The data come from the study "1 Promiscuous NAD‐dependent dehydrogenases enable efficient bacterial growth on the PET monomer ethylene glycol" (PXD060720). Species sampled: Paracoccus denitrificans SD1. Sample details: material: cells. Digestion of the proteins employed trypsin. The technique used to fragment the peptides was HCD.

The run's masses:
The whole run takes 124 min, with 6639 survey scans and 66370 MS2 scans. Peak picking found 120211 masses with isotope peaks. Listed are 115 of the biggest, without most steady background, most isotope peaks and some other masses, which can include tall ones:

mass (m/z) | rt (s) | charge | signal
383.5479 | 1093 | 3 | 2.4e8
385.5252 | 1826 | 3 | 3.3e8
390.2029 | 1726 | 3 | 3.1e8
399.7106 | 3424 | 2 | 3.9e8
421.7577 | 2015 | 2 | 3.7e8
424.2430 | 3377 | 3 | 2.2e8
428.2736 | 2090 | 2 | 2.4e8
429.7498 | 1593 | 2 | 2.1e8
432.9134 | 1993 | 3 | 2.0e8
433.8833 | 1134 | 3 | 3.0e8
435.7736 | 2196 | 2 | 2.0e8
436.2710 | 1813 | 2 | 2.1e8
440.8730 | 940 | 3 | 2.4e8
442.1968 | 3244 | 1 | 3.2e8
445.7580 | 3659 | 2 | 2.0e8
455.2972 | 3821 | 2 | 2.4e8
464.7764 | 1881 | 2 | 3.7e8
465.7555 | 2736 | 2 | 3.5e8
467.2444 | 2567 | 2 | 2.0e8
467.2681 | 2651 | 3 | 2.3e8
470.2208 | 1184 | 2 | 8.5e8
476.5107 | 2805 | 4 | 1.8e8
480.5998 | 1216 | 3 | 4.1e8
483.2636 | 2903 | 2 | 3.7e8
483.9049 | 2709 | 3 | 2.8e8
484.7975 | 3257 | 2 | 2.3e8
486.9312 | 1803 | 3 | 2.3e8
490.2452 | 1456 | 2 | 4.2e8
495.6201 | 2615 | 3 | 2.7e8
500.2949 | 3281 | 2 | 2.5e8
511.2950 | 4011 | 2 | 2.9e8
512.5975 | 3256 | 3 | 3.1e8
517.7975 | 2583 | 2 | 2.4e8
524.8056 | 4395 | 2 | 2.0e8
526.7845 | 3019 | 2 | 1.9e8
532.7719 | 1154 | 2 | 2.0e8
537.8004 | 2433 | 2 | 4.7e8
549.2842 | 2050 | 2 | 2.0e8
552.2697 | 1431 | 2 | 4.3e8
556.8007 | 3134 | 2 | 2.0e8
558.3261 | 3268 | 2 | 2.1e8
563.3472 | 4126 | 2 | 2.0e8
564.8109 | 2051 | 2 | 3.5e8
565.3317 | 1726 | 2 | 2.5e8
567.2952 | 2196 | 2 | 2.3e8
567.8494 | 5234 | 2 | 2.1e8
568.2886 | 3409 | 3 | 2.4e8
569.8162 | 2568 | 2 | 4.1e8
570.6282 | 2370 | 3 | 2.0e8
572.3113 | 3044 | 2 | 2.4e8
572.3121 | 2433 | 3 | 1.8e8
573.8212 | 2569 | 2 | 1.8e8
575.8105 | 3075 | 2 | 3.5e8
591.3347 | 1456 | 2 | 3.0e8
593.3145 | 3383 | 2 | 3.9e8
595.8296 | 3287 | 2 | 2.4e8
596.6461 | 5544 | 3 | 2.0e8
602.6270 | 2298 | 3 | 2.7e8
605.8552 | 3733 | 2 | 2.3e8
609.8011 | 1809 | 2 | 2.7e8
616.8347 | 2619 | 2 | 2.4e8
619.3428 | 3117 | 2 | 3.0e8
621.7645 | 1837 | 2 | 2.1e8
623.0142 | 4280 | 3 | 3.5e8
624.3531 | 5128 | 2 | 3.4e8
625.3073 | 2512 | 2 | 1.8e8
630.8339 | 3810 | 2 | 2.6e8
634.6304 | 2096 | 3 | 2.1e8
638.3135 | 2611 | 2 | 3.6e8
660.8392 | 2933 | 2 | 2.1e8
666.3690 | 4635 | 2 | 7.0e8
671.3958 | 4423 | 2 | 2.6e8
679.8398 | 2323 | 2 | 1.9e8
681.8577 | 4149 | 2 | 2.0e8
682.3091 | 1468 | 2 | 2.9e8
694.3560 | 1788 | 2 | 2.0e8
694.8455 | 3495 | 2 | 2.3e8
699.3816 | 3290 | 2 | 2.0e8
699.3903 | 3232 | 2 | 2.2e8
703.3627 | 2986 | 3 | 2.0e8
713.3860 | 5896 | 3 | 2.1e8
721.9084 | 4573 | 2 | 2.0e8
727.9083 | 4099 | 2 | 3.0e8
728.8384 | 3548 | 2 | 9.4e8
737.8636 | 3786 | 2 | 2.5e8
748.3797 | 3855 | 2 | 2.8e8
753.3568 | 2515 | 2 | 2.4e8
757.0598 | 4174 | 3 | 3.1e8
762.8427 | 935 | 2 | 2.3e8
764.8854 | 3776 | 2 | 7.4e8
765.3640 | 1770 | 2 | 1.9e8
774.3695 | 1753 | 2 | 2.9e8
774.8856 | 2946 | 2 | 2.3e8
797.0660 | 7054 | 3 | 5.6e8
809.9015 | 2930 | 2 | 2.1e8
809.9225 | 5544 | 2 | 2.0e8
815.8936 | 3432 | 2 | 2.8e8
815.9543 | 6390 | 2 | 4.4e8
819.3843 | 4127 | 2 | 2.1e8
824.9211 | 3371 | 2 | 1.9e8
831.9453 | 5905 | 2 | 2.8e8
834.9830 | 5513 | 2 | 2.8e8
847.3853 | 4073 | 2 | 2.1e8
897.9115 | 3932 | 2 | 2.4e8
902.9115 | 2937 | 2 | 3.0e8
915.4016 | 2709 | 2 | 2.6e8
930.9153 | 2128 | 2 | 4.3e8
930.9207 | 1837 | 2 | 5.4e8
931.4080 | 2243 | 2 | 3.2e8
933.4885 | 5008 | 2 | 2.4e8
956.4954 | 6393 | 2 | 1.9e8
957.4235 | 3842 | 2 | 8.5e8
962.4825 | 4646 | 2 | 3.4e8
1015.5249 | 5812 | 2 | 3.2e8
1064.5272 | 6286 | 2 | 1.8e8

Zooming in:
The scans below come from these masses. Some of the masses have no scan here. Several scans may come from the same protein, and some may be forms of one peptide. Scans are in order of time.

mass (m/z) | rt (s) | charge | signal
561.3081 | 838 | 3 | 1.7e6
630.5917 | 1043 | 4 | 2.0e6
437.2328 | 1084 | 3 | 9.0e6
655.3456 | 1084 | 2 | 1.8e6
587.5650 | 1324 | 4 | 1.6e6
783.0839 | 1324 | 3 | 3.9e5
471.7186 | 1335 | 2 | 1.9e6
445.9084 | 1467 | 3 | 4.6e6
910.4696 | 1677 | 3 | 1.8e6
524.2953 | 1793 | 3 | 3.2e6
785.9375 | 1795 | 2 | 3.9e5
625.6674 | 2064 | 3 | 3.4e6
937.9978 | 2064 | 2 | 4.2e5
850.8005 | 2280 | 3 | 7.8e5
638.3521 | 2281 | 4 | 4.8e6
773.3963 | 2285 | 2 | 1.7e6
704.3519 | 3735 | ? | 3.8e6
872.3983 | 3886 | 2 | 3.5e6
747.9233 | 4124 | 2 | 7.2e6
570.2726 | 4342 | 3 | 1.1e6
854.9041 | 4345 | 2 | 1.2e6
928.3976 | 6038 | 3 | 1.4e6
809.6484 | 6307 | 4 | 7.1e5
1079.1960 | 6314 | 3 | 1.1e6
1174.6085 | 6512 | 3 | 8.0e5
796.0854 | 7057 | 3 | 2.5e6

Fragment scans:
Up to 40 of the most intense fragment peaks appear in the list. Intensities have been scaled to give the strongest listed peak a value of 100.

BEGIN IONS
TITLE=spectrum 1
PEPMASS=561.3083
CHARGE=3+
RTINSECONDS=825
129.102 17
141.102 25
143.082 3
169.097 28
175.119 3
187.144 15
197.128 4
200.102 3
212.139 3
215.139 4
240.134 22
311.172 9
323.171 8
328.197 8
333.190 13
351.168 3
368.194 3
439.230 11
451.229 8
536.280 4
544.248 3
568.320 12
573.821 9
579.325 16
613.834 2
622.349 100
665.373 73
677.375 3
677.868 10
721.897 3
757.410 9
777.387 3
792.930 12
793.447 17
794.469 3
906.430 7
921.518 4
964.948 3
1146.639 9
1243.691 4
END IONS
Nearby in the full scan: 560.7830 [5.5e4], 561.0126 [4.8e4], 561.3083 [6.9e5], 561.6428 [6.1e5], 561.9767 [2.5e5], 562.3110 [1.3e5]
Rank 1: PAAAQPPQQKPPAQPR
Assignment confidence: 0.99
Protein: Capsule polysaccharide export protein-like protein (Pden_2126, A1B3X4)
Assignments: a_2 (141.102); internal-AA (143.082); b_2 (169.097); y_1 (175.119); internal-AQ (200.102); a_3 (212.139); b_3 (240.134); b_4 (311.172); internal-QPP (323.171); y_6^2+ (333.190); internal-AAQP (368.194); b_5 (439.230); internal-QPPQ (451.229); b_6 (536.280); y_5 (568.320); y_10^2+ (573.821); internal-PPQQK (579.325); y_11-NH3^2+ (613.834); y_11^2+ (622.349); y_6 (665.373); y_12-NH3^2+ (677.868); y_13^2+ (721.897); y_14^2+ (757.410); y_15^2+ (792.930); y_8 (921.518); y_10 (1146.639); y_11 (1243.691)

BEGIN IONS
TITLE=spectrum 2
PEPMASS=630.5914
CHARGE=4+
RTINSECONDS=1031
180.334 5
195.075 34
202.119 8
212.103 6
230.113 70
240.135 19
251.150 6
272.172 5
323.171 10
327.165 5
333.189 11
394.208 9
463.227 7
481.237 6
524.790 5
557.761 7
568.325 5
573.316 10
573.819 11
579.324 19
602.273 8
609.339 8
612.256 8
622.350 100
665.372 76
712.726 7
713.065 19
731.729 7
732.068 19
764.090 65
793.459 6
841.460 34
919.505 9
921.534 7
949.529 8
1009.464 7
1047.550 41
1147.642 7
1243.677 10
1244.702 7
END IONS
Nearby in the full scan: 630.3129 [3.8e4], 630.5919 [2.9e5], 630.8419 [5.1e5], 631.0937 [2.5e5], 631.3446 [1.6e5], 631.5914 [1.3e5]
Compared with scan 1, this peptide measures about 837.43 Da heavier. The peaks in common include that scan's y_5, y_6, y_6^2+, y_8, y_10^2+, y_11 and y_11^2+.
Rank 1: TQPGPAASKPAAAQPPQQKPPAQPR
Assignment confidence: 0.99
Protein: Capsule polysaccharide export protein-like protein (Pden_2126, A1B3X4)
Assignments: a_2 (202.119); b_2-H2O (212.103); b_2 (230.113); internal-PAA (240.135); y_2 (272.172); internal-QPP (323.171); b_3 (327.165); y_6^2+ (333.189); internal-AQPP (394.208); b_5-H2O (463.227); b_5 (481.237); y_5 (568.325); y_23^4+ (573.316); y_10^2+ (573.819); internal-PPQQK (579.324); y_11^2+ (622.350); y_6 (665.372); y_21^3+ (712.726); y_22^3+ (731.729); y_23^3+ (764.090); y_7 (793.459); y_16^2+ (841.460); y_8 (921.534); y_11 (1243.677)

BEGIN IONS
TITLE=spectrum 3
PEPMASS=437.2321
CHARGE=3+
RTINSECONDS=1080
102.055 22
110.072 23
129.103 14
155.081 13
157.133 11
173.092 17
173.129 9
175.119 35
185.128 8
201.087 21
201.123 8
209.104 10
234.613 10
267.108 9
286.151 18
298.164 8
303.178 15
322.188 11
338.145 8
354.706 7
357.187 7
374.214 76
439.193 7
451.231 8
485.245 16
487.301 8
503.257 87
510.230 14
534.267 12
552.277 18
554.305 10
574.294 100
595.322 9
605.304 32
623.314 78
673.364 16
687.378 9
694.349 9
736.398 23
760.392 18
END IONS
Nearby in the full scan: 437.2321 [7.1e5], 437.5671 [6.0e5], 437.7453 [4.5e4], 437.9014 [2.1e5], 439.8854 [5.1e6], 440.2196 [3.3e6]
Rank 1: IAHETALAEAQR
Assignment confidence: 0.99
Protein: Capsule polysaccharide export protein-like protein (Pden_2126, A1B3X4)
Assignments: imm(E) (102.055); imm(H) (110.072); internal-TA-H2O (155.081); a_2 (157.133); internal-TA (173.092); y_1 (175.119); b_2 (185.128); internal-AE (201.087); internal-AH (209.104); internal-HE (267.108); y_2-NH3 (286.151); y_2 (303.178); b_3 (322.188); internal-AHE (338.145); y_3-NH3 (357.187); y_3 (374.214); internal-AHET (439.193); b_4 (451.231); y_4-H2O (485.245); y_4 (503.257); b_5-H2O (534.267); b_5 (552.277); y_5 (574.294); a_6 (595.322); b_6-H2O (605.304); b_6 (623.314); y_6 (687.378); b_7 (736.398)

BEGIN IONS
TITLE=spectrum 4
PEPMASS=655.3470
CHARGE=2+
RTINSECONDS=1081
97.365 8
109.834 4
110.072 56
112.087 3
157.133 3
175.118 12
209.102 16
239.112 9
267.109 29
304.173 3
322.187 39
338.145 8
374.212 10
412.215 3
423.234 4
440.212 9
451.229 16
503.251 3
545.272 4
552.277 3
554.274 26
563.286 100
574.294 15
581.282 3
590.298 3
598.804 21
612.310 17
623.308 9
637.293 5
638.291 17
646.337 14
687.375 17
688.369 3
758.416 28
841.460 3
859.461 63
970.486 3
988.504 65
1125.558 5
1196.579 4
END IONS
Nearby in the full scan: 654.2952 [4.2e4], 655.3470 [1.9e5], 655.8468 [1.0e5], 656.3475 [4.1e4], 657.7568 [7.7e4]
Same neutral mass as scan 3, at another charge and at about the same time. The peaks in common include scan 3's b_4, b_5, b_6, y_1, y_3, y_4, y_5 and y_6.
Rank 1: IAHETALAEAQR
Assignment confidence: 0.99
Protein: Capsule polysaccharide export protein-like protein (Pden_2126, A1B3X4)
Assignments: imm(H) (110.072); imm(R-NH3) (112.087); a_2 (157.133); y_1 (175.118); internal-AH (209.102); internal-HE-CO (239.112); internal-HE (267.109); b_3-H2O (304.173); b_3 (322.187); internal-AHE (338.145); y_3 (374.212); a_4 (423.234); b_4 (451.229); y_4 (503.251); b_5 (552.277); y_10-H2O^2+ (554.274); y_10^2+ (563.286); y_5 (574.294); y_11-NH3^2+ (590.298); y_11^2+ (598.804); b_6 (623.308); precursor-H2O^2+ (646.337); y_6 (687.375); y_7 (758.416); y_8-H2O (841.460); y_8 (859.461); y_9-H2O (970.486); y_9 (988.504); y_10 (1125.558); y_11 (1196.579)

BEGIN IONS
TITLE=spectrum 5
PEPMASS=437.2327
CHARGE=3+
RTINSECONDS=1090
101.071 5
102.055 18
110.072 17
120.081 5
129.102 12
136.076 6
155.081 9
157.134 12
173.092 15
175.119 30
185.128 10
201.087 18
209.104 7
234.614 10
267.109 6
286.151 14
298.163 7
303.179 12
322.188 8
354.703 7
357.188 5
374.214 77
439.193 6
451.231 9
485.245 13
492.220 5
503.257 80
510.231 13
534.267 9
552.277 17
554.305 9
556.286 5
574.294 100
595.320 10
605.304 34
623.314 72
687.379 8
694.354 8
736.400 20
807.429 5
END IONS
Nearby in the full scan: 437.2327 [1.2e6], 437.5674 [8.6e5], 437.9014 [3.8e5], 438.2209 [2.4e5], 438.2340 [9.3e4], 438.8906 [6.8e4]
The same precursor as scan 3 and at about the same time. Recurring here: scan 3's b_6, b_7, y_1, y_2, y_3, y_4, y_5 and y_6.
Rank 1: IAHETALAEAQR
Assignment confidence: 0.99
Protein: Capsule polysaccharide export protein-like protein (Pden_2126, A1B3X4)
Assignments: imm(Q) (101.071); imm(E) (102.055); imm(H) (110.072); internal-TA-H2O (155.081); a_2 (157.134); internal-TA (173.092); y_1 (175.119); b_2 (185.128); internal-AE (201.087); internal-AH (209.104); internal-HE (267.109); y_2-NH3 (286.151); y_2 (303.179); b_3 (322.188); y_3-NH3 (357.188); y_3 (374.214); internal-AHET (439.193); b_4 (451.231); y_4-H2O (485.245); y_4 (503.257); b_5-H2O (534.267); b_5 (552.277); y_5-H2O (556.286); y_5 (574.294); a_6 (595.320); b_6-H2O (605.304); b_6 (623.314); y_6 (687.379); b_7 (736.400); b_8 (807.429)

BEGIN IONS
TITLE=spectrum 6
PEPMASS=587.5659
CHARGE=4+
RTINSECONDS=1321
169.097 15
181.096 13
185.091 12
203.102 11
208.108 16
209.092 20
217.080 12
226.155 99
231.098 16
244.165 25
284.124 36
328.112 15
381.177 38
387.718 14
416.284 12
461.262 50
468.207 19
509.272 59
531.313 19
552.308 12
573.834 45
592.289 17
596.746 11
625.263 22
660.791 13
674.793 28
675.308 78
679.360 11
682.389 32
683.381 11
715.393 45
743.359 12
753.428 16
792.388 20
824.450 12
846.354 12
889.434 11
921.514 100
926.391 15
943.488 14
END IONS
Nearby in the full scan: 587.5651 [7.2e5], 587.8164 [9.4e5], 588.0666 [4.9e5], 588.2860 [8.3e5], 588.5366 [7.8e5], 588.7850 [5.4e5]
Rank 1: QPSPPADPKPADPKPAAPQAAAPK
Assignment confidence: 0.90
Protein: Capsule polysaccharide export protein-like protein (Pden_2126, A1B3X4)
Assignments: internal-PA (169.097); internal-PS (185.091); b_2-H2O (208.108); b_2-NH3 (209.092); y_2-H2O (226.155); y_2 (244.165); internal-PAD (284.124); internal-PPAD (381.177); y_10^2+ (461.262); internal-PADPK (509.272); y_17^3+ (552.308); y_12^2+ (573.834); b_12-H2O^2+ (592.289); b_7-H2O (675.308); y_7 (682.389); y_15^2+ (715.393); y_8 (753.428); y_10 (921.514)

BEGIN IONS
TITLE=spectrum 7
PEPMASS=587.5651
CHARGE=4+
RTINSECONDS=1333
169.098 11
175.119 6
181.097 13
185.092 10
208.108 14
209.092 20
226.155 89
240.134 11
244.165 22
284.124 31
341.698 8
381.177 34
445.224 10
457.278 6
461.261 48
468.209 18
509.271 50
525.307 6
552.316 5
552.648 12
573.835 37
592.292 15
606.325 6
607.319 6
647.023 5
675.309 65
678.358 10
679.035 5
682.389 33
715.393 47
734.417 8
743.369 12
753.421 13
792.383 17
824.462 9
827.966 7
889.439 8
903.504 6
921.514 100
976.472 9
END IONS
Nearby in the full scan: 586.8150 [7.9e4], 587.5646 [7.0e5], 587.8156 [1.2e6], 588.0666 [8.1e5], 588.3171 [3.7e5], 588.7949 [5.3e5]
The same precursor as scan 6 and at about the same time. Recurring here: scan 6's y_2, y_7, y_8, y_10, y_10^2+, y_12^2+, y_15^2+ and y_17^3+.
Rank 1: QPSPPADPKPADPKPAAPQAAAPK
Assignment confidence: 0.99
Protein: Capsule polysaccharide export protein-like protein (Pden_2126, A1B3X4)
Assignments: internal-PA (169.098); internal-PS (185.092); b_2-H2O (208.108); b_2-NH3 (209.092); y_2-H2O (226.155); internal-PAA (240.134); y_2 (244.165); internal-PAD (284.124); y_7^2+ (341.698); internal-PPAD (381.177); y_5 (457.278); y_10^2+ (461.261); internal-PADPK (509.271); y_11^2+ (525.307); y_17^3+ (552.316); y_12^2+ (573.835); b_12-H2O^2+ (592.292); internal-PPADPK (606.325); b_7-H2O (675.309); b_21^3+ (678.358); y_21^3+ (679.035); y_7 (682.389); y_15^2+ (715.393); y_8 (753.421); y_9 (824.462); y_17^2+ (827.966); y_10 (921.514)

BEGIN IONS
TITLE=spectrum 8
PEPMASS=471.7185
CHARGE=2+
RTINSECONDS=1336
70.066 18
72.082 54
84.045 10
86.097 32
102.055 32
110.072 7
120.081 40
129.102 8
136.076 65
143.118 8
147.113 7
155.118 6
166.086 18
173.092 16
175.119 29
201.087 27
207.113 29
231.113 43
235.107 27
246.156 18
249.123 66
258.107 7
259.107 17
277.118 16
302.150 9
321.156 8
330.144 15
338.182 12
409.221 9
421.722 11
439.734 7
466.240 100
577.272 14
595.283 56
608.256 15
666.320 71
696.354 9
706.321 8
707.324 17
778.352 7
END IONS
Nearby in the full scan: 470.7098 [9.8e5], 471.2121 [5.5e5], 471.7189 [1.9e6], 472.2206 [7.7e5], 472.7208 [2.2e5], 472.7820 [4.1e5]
Rank 1: EFAEGAYR
Assignment confidence: 0.99
Protein: Capsule polysaccharide export protein-like protein (Pden_2126, A1B3X4)
Assignments: imm(E-H2O) (84.045); a_1 (102.055); imm(F) (120.081); imm(Y) (136.076); internal-AE-CO (173.092); y_1 (175.119); internal-AE (201.087); internal-AY-CO (207.113); internal-AY (235.107); a_2 (249.123); internal-AEG (258.107); b_2-H2O (259.107); b_2 (277.118); y_2-NH3 (321.156); b_3-H2O (330.144); y_2 (338.182); y_3 (409.221); y_4 (466.240); y_5-H2O (577.272); y_5 (595.283); y_6 (666.320)

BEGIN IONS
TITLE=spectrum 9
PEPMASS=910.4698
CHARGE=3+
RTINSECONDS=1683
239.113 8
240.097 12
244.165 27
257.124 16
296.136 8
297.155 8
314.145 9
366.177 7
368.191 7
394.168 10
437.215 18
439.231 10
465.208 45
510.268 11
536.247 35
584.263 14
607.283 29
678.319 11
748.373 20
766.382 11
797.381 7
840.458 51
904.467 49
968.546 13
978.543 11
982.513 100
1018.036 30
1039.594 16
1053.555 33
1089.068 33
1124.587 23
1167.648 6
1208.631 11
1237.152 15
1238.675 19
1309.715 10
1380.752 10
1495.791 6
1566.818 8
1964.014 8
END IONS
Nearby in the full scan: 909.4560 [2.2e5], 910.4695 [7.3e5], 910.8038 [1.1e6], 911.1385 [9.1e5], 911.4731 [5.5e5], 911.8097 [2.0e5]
Rank 1: QQGPAAAAAPATQADAAAQAKPQAATGAPK
Assignment confidence: 0.99
Protein: Capsule polysaccharide export protein-like protein (Pden_2126, A1B3X4)
Assignments: b_2-H2O (239.113); b_2-NH3 (240.097); y_2 (244.165); b_2 (257.124); b_3-H2O (296.136); internal-PQA (297.155); b_3 (314.145); internal-PQAA (368.191); b_4-NH3 (394.168); b_5-NH3 (465.208); b_6-NH3 (536.247); internal-PATQAD (584.263); b_7-NH3 (607.283); b_8-NH3 (678.319); b_9-H2O (748.373); b_9 (766.382); y_9 (840.458); precursor-H2O^3+ (904.467); y_10 (968.546); y_21^2+ (982.513); y_22^2+ (1018.036); y_11 (1039.594); y_23^2+ (1053.555); y_24^2+ (1089.068); y_25^2+ (1124.587); y_12 (1167.648); y_27^2+ (1208.631); y_28^2+ (1237.152); y_13 (1238.675); y_14 (1309.715); y_15 (1380.752); y_16 (1495.791); y_17 (1566.818); y_21 (1964.014)

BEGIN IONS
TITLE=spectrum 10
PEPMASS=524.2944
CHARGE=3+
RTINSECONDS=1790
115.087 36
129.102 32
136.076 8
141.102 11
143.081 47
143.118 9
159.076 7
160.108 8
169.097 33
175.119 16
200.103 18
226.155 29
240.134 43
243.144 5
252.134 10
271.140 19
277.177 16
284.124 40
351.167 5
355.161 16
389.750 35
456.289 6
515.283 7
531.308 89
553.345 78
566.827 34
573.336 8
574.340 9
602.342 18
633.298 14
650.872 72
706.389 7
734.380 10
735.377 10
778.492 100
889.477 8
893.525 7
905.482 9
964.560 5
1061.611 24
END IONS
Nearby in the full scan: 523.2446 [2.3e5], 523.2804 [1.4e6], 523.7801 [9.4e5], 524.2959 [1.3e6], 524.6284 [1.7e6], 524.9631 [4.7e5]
Rank 1: AAQPAAPADPKPPALR
Assignment confidence: 0.99
Protein: Capsule polysaccharide export protein-like protein (Pden_2126, A1B3X4)
Assignments: a_2 (115.087); internal-PA-CO (141.102); b_2 (143.081); internal-PA (169.097); y_1 (175.119); internal-AQ (200.103); internal-PK (226.155); internal-PAA (240.134); a_3 (243.144); b_3 (271.140); y_5^2+ (277.177); internal-PAD (284.124); b_4-NH3 (351.167); internal-APAD (355.161); y_7^2+ (389.750); y_4 (456.289); y_10^2+ (531.308); y_5 (553.345); y_11^2+ (566.827); y_12^2+ (602.342); y_13^2+ (650.872); y_14-NH3^2+ (706.389); y_7 (778.492); y_8 (893.525); y_9 (964.560); y_10 (1061.611)

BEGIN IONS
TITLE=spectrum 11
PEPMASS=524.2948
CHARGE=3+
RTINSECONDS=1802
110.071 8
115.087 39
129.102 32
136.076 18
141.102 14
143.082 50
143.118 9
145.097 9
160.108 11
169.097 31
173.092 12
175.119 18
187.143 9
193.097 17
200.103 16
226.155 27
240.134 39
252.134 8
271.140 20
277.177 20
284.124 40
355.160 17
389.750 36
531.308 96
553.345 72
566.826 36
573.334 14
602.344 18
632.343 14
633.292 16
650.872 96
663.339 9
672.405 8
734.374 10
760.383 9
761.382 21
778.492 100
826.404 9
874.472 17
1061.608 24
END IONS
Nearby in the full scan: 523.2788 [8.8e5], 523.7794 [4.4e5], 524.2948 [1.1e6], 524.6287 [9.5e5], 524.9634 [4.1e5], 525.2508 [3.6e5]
Same precursor as scan 10 and at about the same time. Shared peaks include that scan's y_5^2+, y_7, y_7^2+, y_10, y_10^2+, y_11^2+, y_12^2+ and y_13^2+.
Rank 1: AAQPAAPADPKPPALR
Assignment confidence: 0.99
Protein: Capsule polysaccharide export protein-like protein (Pden_2126, A1B3X4)
Assignments: a_2 (115.087); internal-PA-CO (141.102); b_2 (143.082); internal-PA (169.097); y_1 (175.119); internal-AQ (200.103); internal-PK (226.155); internal-PAA (240.134); b_3 (271.140); y_5^2+ (277.177); internal-PAD (284.124); internal-APAD (355.160); y_7^2+ (389.750); y_10^2+ (531.308); y_5 (553.345); y_11^2+ (566.826); y_12^2+ (602.344); y_13^2+ (650.872); y_7 (778.492); y_10 (1061.608)

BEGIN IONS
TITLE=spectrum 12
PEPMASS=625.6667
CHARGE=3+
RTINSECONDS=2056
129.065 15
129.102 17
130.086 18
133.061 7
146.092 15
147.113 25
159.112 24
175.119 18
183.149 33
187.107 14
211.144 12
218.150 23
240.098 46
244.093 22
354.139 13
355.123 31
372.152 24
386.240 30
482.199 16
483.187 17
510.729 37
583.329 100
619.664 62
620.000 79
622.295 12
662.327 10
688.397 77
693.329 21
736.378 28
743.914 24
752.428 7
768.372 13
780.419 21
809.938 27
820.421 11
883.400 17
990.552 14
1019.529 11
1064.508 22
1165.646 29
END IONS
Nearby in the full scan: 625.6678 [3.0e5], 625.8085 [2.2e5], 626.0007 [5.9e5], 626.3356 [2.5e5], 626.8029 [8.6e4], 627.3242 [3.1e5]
Rank 1: QQDQPIPVRPMAQPAAK
Assignment confidence: 0.90
Protein: Capsule polysaccharide export protein-like protein (Pden_2126, A1B3X4)
Assignments: y_1-H2O (129.102); y_1-NH3 (130.086); y_1 (147.113); internal-PI-CO (183.149); internal-PI (211.144); y_2 (218.150); b_2-NH3 (240.098); internal-QD (244.093); b_3-H2O (354.139); b_3-NH3 (355.123); b_3 (372.152); y_4 (386.240); b_4-H2O (482.199); b_4-NH3 (483.187); y_11^2+ (583.329); precursor-H2O^3+ (619.664); precursor-H2O^3+ isotope (620.000); y_13^2+ (688.397); b_13-H2O^2+ (736.378); y_14-NH3^2+ (743.914); y_14^2+ (752.428); y_15^2+ (809.938); b_15-H2O^2+ (820.421); y_11 (1165.646)

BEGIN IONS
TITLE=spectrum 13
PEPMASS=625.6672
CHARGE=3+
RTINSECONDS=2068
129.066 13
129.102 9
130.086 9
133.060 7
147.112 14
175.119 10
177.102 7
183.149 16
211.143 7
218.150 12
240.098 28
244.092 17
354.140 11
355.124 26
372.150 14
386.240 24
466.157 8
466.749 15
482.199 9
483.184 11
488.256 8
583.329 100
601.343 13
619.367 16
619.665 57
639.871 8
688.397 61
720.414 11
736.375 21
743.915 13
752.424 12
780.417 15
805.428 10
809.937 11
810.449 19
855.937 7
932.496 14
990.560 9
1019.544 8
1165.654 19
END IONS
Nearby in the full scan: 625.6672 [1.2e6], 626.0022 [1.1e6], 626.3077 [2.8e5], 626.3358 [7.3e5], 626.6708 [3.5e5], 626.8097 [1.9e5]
The same precursor as scan 12 and at about the same time. The peaks in common include scan 12's y_1, y_2, y_4, y_11, y_11^2+, y_13^2+, y_14^2+ and y_15^2+.
Rank 1: QQDQPIPVRPMAQPAAK
Assignment confidence: 0.99
Protein: Capsule polysaccharide export protein-like protein (Pden_2126, A1B3X4)
Assignments: y_1-H2O (129.102); y_1-NH3 (130.086); y_1 (147.112); internal-PI-CO (183.149); internal-PI (211.143); y_2 (218.150); b_2-NH3 (240.098); internal-QD (244.092); b_3-H2O (354.140); b_3-NH3 (355.124); b_3 (372.150); y_4 (386.240); b_4-H2O (482.199); b_4-NH3 (483.184); y_11^2+ (583.329); precursor-H2O^3+ (619.665); y_12^2+ (639.871); y_13^2+ (688.397); b_13-H2O^2+ (736.375); y_14-NH3^2+ (743.915); y_14^2+ (752.424); y_15^2+ (809.937); b_16-H2O^2+ (855.937); y_11 (1165.654)

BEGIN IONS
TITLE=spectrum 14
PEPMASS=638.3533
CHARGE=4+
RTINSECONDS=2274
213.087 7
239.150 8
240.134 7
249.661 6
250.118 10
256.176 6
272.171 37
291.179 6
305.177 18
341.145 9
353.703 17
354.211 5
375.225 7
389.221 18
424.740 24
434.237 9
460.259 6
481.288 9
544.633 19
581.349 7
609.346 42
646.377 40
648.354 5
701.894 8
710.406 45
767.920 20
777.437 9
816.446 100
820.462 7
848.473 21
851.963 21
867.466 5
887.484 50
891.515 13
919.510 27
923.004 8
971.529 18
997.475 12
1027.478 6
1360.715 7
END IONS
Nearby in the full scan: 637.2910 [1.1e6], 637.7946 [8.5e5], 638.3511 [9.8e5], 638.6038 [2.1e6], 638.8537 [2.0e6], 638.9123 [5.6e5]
Rank 1: VRPQQPAAAPDQPVRPTVGIAEPR
Assignment confidence: 0.90
Protein: Capsule polysaccharide export protein-like protein (Pden_2126, A1B3X4)
Assignments: internal-PD (213.087); b_2-NH3 (239.150); internal-PAA (240.134); b_2 (256.176); y_2 (272.171); b_5^2+ (305.177); internal-PDQ (341.145); b_6^2+ (353.703); b_7^2+ (389.221); b_8^2+ (424.740); b_9^2+ (460.259); b_4 (481.288); y_15^3+ (544.633); a_5 (581.349); b_5 (609.346); y_12^2+ (646.377); y_13-NH3^2+ (701.894); y_13^2+ (710.406); y_14^2+ (767.920); b_7 (777.437); y_15^2+ (816.446); b_8 (848.473); y_16^2+ (851.963); y_17^2+ (887.484); a_9 (891.515); b_9 (919.510); y_18^2+ (923.004); y_19^2+ (971.529)

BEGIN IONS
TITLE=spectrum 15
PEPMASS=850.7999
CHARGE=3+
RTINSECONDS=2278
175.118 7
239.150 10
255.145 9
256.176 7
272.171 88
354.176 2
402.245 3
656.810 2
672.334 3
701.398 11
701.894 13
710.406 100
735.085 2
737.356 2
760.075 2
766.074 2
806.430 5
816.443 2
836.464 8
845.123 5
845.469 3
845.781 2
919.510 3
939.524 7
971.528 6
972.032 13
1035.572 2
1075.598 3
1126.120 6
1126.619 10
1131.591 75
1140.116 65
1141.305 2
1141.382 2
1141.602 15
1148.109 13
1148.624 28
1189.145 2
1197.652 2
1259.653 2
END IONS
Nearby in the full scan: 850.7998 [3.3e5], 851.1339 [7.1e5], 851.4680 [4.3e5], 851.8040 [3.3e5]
The same neutral mass as scan 14, at another charge and at about the same time. Recurring here: scan 14's b_2, b_9, y_2, y_13^2+, y_15^2+ and y_19^2+.
Rank 1: VRPQQPAAAPDQPVRPTVGIAEPR
Assignment confidence: 0.90
Protein: Capsule polysaccharide export protein-like protein (Pden_2126, A1B3X4)
Assignments: y_1 (175.118); b_2-NH3 (239.150); y_2-NH3 (255.145); b_2 (256.176); y_2 (272.171); internal-PQQ (354.176); y_13-H2O^2+ (701.398); y_13-NH3^2+ (701.894); y_13^2+ (710.406); b_15^2+ (806.430); y_15^2+ (816.443); precursor-NH3^3+ (845.123); b_9 (919.510); y_9 (939.524); y_19^2+ (971.528); y_19^2+ isotope (972.032); b_21^2+ (1075.598); b_11 (1131.591); b_22^2+ (1140.116); y_22^2+ (1148.109); b_12 (1259.653)

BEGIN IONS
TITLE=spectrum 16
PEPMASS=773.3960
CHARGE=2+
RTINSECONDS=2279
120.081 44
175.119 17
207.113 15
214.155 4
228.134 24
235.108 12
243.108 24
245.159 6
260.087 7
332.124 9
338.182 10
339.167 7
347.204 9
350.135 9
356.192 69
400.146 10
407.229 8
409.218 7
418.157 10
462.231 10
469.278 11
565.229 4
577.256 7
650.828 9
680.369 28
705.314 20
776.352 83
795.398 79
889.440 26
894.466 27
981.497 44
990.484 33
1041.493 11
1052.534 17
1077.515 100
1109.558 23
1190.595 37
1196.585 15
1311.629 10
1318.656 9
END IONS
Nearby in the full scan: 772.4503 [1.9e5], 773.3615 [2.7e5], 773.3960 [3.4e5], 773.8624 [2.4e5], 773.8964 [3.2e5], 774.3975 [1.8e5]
Rank 1: INQLSTIAQDDATR
Assignment confidence: 0.99
Protein: Capsule polysaccharide export protein-like protein (Pden_2126, A1B3X4)
Assignments: y_1 (175.119); b_2 (228.134); internal-NQ (243.108); b_3-H2O (338.182); b_3-NH3 (339.167); y_3 (347.204); b_3 (356.192); y_4 (462.231); b_4 (469.278); y_5 (577.256); y_12-H2O^2+ (650.828); y_6 (705.314); y_7 (776.352); y_8 (889.440); y_9 (990.484); y_10 (1077.515); y_11 (1190.595); y_12 (1318.656)

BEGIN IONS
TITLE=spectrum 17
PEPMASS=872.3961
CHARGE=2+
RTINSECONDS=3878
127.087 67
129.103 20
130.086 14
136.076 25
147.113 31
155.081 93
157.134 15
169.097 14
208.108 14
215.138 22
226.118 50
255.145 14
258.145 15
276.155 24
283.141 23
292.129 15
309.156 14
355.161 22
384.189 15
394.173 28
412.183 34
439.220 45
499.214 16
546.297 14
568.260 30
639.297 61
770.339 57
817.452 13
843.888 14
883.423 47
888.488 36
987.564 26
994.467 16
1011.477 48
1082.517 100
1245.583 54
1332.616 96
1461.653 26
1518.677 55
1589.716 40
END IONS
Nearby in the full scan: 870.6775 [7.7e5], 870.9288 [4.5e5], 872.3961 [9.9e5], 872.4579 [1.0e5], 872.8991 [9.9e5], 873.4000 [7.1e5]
Rank 1: GPAGESYAQLMAEYEK
Assignment confidence: 0.99
Protein: Capsule polysaccharide export protein-like protein (Pden_2126, A1B3X4)
Assignments: a_2 (127.087); y_1-H2O (129.103); y_1-NH3 (130.086); imm(Y) (136.076); y_1 (147.113); b_2 (155.081); internal-PA (169.097); b_3-H2O (208.108); b_3 (226.118); a_4 (255.145); y_2-H2O (258.145); y_2 (276.155); b_4 (283.141); internal-PAGE (355.161); a_5 (384.189); b_5-H2O (394.173); b_5 (412.183); y_3 (439.220); b_6 (499.214); y_4 (568.260); y_5 (639.297); y_6 (770.339); y_15^2+ (843.888); y_7 (883.423); y_8 (1011.477); y_9 (1082.517); y_10 (1245.583); y_11 (1332.616); y_12 (1461.653); y_13 (1518.677); y_14 (1589.716)

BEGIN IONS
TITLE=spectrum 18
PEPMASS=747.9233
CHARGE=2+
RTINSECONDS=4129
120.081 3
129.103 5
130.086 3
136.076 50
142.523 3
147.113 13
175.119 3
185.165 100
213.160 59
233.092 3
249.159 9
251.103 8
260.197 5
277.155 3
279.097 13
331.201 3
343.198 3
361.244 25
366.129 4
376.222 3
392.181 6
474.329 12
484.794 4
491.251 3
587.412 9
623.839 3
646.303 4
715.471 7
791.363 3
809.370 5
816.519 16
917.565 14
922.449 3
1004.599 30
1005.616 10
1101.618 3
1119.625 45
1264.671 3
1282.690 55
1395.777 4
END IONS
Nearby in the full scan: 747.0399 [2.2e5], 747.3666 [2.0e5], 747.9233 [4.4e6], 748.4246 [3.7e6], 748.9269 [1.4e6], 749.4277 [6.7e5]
Rank 1: VLYDSTTQLITLK
Assignment confidence: 0.99
Protein: Capsule polysaccharide export protein-like protein (Pden_2126, A1B3X4)
Assignments: y_1-H2O (129.103); y_1-NH3 (130.086); imm(Y) (136.076); y_1 (147.113); a_2 (185.165); b_2 (213.160); internal-LY-CO (249.159); internal-YD-CO (251.103); y_2 (260.197); internal-LY (277.155); internal-YD (279.097); internal-TQL (343.198); y_3 (361.244); internal-YDS (366.129); b_3 (376.222); internal-LYD (392.181); y_4 (474.329); b_4 (491.251); y_5 (587.412); y_6 (715.471); y_7 (816.519); y_8 (917.565); y_9 (1004.599); y_10-H2O (1101.618); y_10 (1119.625); y_11-H2O (1264.671); y_11 (1282.690); y_12 (1395.777)

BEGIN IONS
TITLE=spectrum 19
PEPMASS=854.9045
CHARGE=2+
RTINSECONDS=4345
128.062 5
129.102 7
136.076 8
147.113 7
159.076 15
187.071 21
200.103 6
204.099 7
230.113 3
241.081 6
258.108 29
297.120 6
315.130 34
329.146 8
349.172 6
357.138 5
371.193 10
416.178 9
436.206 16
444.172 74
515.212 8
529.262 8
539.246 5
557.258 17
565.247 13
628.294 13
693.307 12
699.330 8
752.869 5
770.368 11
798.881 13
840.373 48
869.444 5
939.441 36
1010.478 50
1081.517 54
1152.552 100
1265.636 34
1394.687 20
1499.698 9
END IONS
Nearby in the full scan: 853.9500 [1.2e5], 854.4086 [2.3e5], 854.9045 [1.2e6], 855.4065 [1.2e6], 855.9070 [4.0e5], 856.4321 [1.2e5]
Rank 1: DAQEIAAAVFQESSDK
Assignment confidence: 0.99
Protein: Capsule polysaccharide export protein-like protein (Pden_2126, A1B3X4)
Assignments: y_1-H2O (129.102); y_1 (147.113); a_2 (159.076); b_2 (187.071); internal-AQ (200.103); internal-QE-CO (230.113); internal-QE (258.108); b_3-H2O (297.120); b_3 (315.130); internal-AQE (329.146); y_3 (349.172); internal-QEI (371.193); a_4 (416.178); y_4 (436.206); b_4 (444.172); a_5 (529.262); b_5-H2O (539.246); b_5 (557.258); y_5 (565.247); b_6 (628.294); y_6 (693.307); b_7 (699.330); y_14-H2O^2+ (752.869); b_8 (770.368); y_7 (840.373); b_9 (869.444); y_8 (939.441); y_9 (1010.478); y_10 (1081.517); y_11 (1152.552); y_12 (1265.636); y_13 (1394.687)

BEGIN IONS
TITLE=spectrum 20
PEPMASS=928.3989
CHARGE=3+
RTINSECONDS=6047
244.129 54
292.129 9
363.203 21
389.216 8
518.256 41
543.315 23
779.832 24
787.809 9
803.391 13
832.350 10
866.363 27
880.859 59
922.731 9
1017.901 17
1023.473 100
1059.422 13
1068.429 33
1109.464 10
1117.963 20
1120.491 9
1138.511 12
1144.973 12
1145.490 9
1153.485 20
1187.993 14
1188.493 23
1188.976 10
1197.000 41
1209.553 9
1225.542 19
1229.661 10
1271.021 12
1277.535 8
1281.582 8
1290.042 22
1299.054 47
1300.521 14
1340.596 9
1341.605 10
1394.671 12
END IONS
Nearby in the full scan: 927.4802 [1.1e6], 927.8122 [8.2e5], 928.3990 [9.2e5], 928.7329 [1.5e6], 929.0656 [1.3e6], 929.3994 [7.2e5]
Rank 1: unassigned

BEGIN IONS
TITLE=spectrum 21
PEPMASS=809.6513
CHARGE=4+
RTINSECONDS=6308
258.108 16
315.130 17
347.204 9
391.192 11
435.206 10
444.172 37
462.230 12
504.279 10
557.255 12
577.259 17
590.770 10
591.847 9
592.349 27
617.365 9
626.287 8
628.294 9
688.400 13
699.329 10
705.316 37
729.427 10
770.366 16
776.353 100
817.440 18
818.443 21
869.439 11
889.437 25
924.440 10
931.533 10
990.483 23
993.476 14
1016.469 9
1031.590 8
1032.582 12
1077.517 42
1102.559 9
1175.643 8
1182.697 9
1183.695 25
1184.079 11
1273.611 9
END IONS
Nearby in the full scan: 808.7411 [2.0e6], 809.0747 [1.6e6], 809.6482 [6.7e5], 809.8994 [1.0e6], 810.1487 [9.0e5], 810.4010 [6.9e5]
Compared with scan 19, the neutral mass is about 1526.78 Da heavier. Shared peaks include that scan's b_3, b_4, b_5, b_6, b_7, b_8 and b_9.
Rank 1: DAQEIAAAVFQESSDKINQLSTIAQDDATR
Assignment confidence: 0.99
Protein: Capsule polysaccharide export protein-like protein (Pden_2126, A1B3X4)
Assignments: internal-QE (258.108); b_3 (315.130); y_3 (347.204); b_4 (444.172); y_4 (462.230); b_5 (557.255); y_5 (577.259); b_6 (628.294); b_7 (699.329); y_6 (705.316); b_8 (770.366); y_7 (776.353); b_9 (869.439); y_8 (889.437); y_9 (990.483); y_10 (1077.517); y_21^2+ (1184.079); b_12 (1273.611)
Another precursor seems to contribute: ALTGSQTAGDNYAAATLEAILTDR, charge 3, m/z 808.41; its peaks: y_3 (391.192); y_4 (504.279); y_5 (617.365); y_6 (688.400); y_7 (817.440); b_11 (1016.469)

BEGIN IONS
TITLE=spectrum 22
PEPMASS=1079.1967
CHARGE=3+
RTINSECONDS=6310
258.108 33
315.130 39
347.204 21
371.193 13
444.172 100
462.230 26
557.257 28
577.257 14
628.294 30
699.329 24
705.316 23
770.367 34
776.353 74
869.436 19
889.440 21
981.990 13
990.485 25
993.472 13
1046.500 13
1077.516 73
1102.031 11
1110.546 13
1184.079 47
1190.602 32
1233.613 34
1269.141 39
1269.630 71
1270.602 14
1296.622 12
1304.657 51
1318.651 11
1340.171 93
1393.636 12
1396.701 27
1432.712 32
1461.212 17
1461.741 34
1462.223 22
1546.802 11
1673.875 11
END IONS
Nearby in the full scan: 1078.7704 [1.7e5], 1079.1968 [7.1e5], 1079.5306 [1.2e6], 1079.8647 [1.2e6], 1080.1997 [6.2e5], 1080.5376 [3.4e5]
Same neutral mass as scan 21, at another charge and at about the same time. Shared peaks include scan 21's y_4, y_5, y_6, y_7, y_8, y_9, y_10 and y_21^2+.
Rank 1: DAQEIAAAVFQESSDKINQLSTIAQDDATR
Assignment confidence: 0.99
Protein: Capsule polysaccharide export protein-like protein (Pden_2126, A1B3X4)
Assignments: internal-QE (258.108); b_3 (315.130); y_3 (347.204); internal-QEI (371.193); b_4 (444.172); y_4 (462.230); b_5 (557.257); y_5 (577.257); b_6 (628.294); b_7 (699.329); y_6 (705.316); b_8 (770.367); y_7 (776.353); b_9 (869.436); y_8 (889.440); y_18^2+ (981.990); y_9 (990.485); y_19^2+ (1046.500); y_10 (1077.516); y_20-NH3^2+ (1102.031); y_20^2+ (1110.546); y_21^2+ (1184.079); y_11 (1190.602); y_22^2+ (1233.613); y_23^2+ (1269.141); y_24^2+ (1304.657); y_12 (1318.651); y_25^2+ (1340.171); y_26^2+ (1396.701); y_13 (1432.712); y_27^2+ (1461.212); y_15 (1673.875)

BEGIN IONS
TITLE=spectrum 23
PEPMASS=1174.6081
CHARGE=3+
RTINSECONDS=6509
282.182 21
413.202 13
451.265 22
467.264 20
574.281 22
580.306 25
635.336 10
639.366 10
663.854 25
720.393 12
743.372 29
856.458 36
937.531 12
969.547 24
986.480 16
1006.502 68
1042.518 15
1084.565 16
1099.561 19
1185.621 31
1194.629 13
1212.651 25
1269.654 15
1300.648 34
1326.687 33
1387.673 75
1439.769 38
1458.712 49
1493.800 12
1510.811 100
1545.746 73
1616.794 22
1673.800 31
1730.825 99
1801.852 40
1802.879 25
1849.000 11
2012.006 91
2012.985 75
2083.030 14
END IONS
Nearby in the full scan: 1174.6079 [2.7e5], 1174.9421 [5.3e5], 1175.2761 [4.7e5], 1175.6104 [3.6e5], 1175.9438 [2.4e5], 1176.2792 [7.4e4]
Rank 1: KEQSTPSIDLLGGLAPLAGGASASDTDILYEYIR
Assignment confidence: 0.99
Protein: Capsule polysaccharide export protein-like protein (Pden_2126, A1B3X4)
Assignments: internal-LAP (282.182); internal-PSID (413.202); y_3 (451.265); internal-PLAGGA (467.264); b_5 (574.281); y_4 (580.306); b_12^2+ (635.336); b_13^2+ (663.854); b_14^2+ (720.393); y_5 (743.372); y_6 (856.458); y_7 (969.547); b_9 (986.480); y_19^2+ (1006.502); y_8 (1084.565); b_10 (1099.561); y_9 (1185.621); b_11-H2O (1194.629); b_11 (1212.651); b_12 (1269.654); y_10 (1300.648); b_13 (1326.687); y_11 (1387.673); b_14 (1439.769); y_12 (1458.712); b_15-NH3 (1493.800); b_15 (1510.811); y_13 (1545.746); y_14 (1616.794); y_15 (1673.800); y_16 (1730.825); y_17 (1801.852); b_19 (1849.000); y_19 (2012.006); y_20 (2083.030)

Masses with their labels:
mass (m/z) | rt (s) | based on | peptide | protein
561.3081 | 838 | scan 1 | PAAAQPPQQKPPAQPR | Capsule polysaccharide export protein-like protein (A1B3X4)
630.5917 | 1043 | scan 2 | TQPGPAASKPAAAQPPQQKPPAQPR | Capsule polysaccharide export protein-like protein (A1B3X4)
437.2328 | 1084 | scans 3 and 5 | IAHETALAEAQR | Capsule polysaccharide export protein-like protein (A1B3X4)
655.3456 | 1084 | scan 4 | IAHETALAEAQR | Capsule polysaccharide export protein-like protein (A1B3X4)
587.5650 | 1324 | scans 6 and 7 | QPSPPADPKPADPKPAAPQAAAPK | Capsule polysaccharide export protein-like protein (A1B3X4)
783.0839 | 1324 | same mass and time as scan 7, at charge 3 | QPSPPADPKPADPKPAAPQAAAPK | Capsule polysaccharide export protein-like protein (A1B3X4)
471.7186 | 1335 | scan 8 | EFAEGAYR | Capsule polysaccharide export protein-like protein (A1B3X4)
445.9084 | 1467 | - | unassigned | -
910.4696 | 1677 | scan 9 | QQGPAAAAAPATQADAAAQAKPQAATGAPK | Capsule polysaccharide export protein-like protein (A1B3X4)
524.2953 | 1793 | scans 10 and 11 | AAQPAAPADPKPPALR | Capsule polysaccharide export protein-like protein (A1B3X4)
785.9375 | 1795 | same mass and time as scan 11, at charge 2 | AAQPAAPADPKPPALR | Capsule polysaccharide export protein-like protein (A1B3X4)
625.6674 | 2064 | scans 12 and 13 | QQDQPIPVRPMAQPAAK | Capsule polysaccharide export protein-like protein (A1B3X4)
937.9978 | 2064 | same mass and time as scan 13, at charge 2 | QQDQPIPVRPMAQPAAK | Capsule polysaccharide export protein-like protein (A1B3X4)
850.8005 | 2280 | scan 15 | VRPQQPAAAPDQPVRPTVGIAEPR | Capsule polysaccharide export protein-like protein (A1B3X4)
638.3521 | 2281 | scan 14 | VRPQQPAAAPDQPVRPTVGIAEPR | Capsule polysaccharide export protein-like protein (A1B3X4)
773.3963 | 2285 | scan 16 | INQLSTIAQDDATR | Capsule polysaccharide export protein-like protein (A1B3X4)
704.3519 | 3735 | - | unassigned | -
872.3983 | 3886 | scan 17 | GPAGESYAQLMAEYEK | Capsule polysaccharide export protein-like protein (A1B3X4)
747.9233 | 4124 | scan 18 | VLYDSTTQLITLK | Capsule polysaccharide export protein-like protein (A1B3X4)
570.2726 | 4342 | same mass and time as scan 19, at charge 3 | DAQEIAAAVFQESSDK | Capsule polysaccharide export protein-like protein (A1B3X4)
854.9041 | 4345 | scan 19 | DAQEIAAAVFQESSDK | Capsule polysaccharide export protein-like protein (A1B3X4)
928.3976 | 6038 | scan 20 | unassigned | -
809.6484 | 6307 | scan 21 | DAQEIAAAVFQESSDKINQLSTIAQDDATR | Capsule polysaccharide export protein-like protein (A1B3X4)
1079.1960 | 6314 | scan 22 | DAQEIAAAVFQESSDKINQLSTIAQDDATR | Capsule polysaccharide export protein-like protein (A1B3X4)
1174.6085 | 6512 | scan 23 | KEQSTPSIDLLGGLAPLAGGASASDTDILYEYIR | Capsule polysaccharide export protein-like protein (A1B3X4)
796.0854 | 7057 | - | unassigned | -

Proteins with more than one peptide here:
- Scans 1, 2, 3, 4, 5, 6, 7, 8, 9, 10, 11, 12, 13, 14, 15, 16, 17, 18, 19, 21, 22 and 23: 15 peptides of Capsule polysaccharide export protein-like protein (Pden_2126, A1B3X4). These scans cover residues 23-52, 58-81, 132-156, 214-246, 263-286, 329-362, 411-423, 431-460, 558-573, 579-586 and 590-601 of its 652 residues.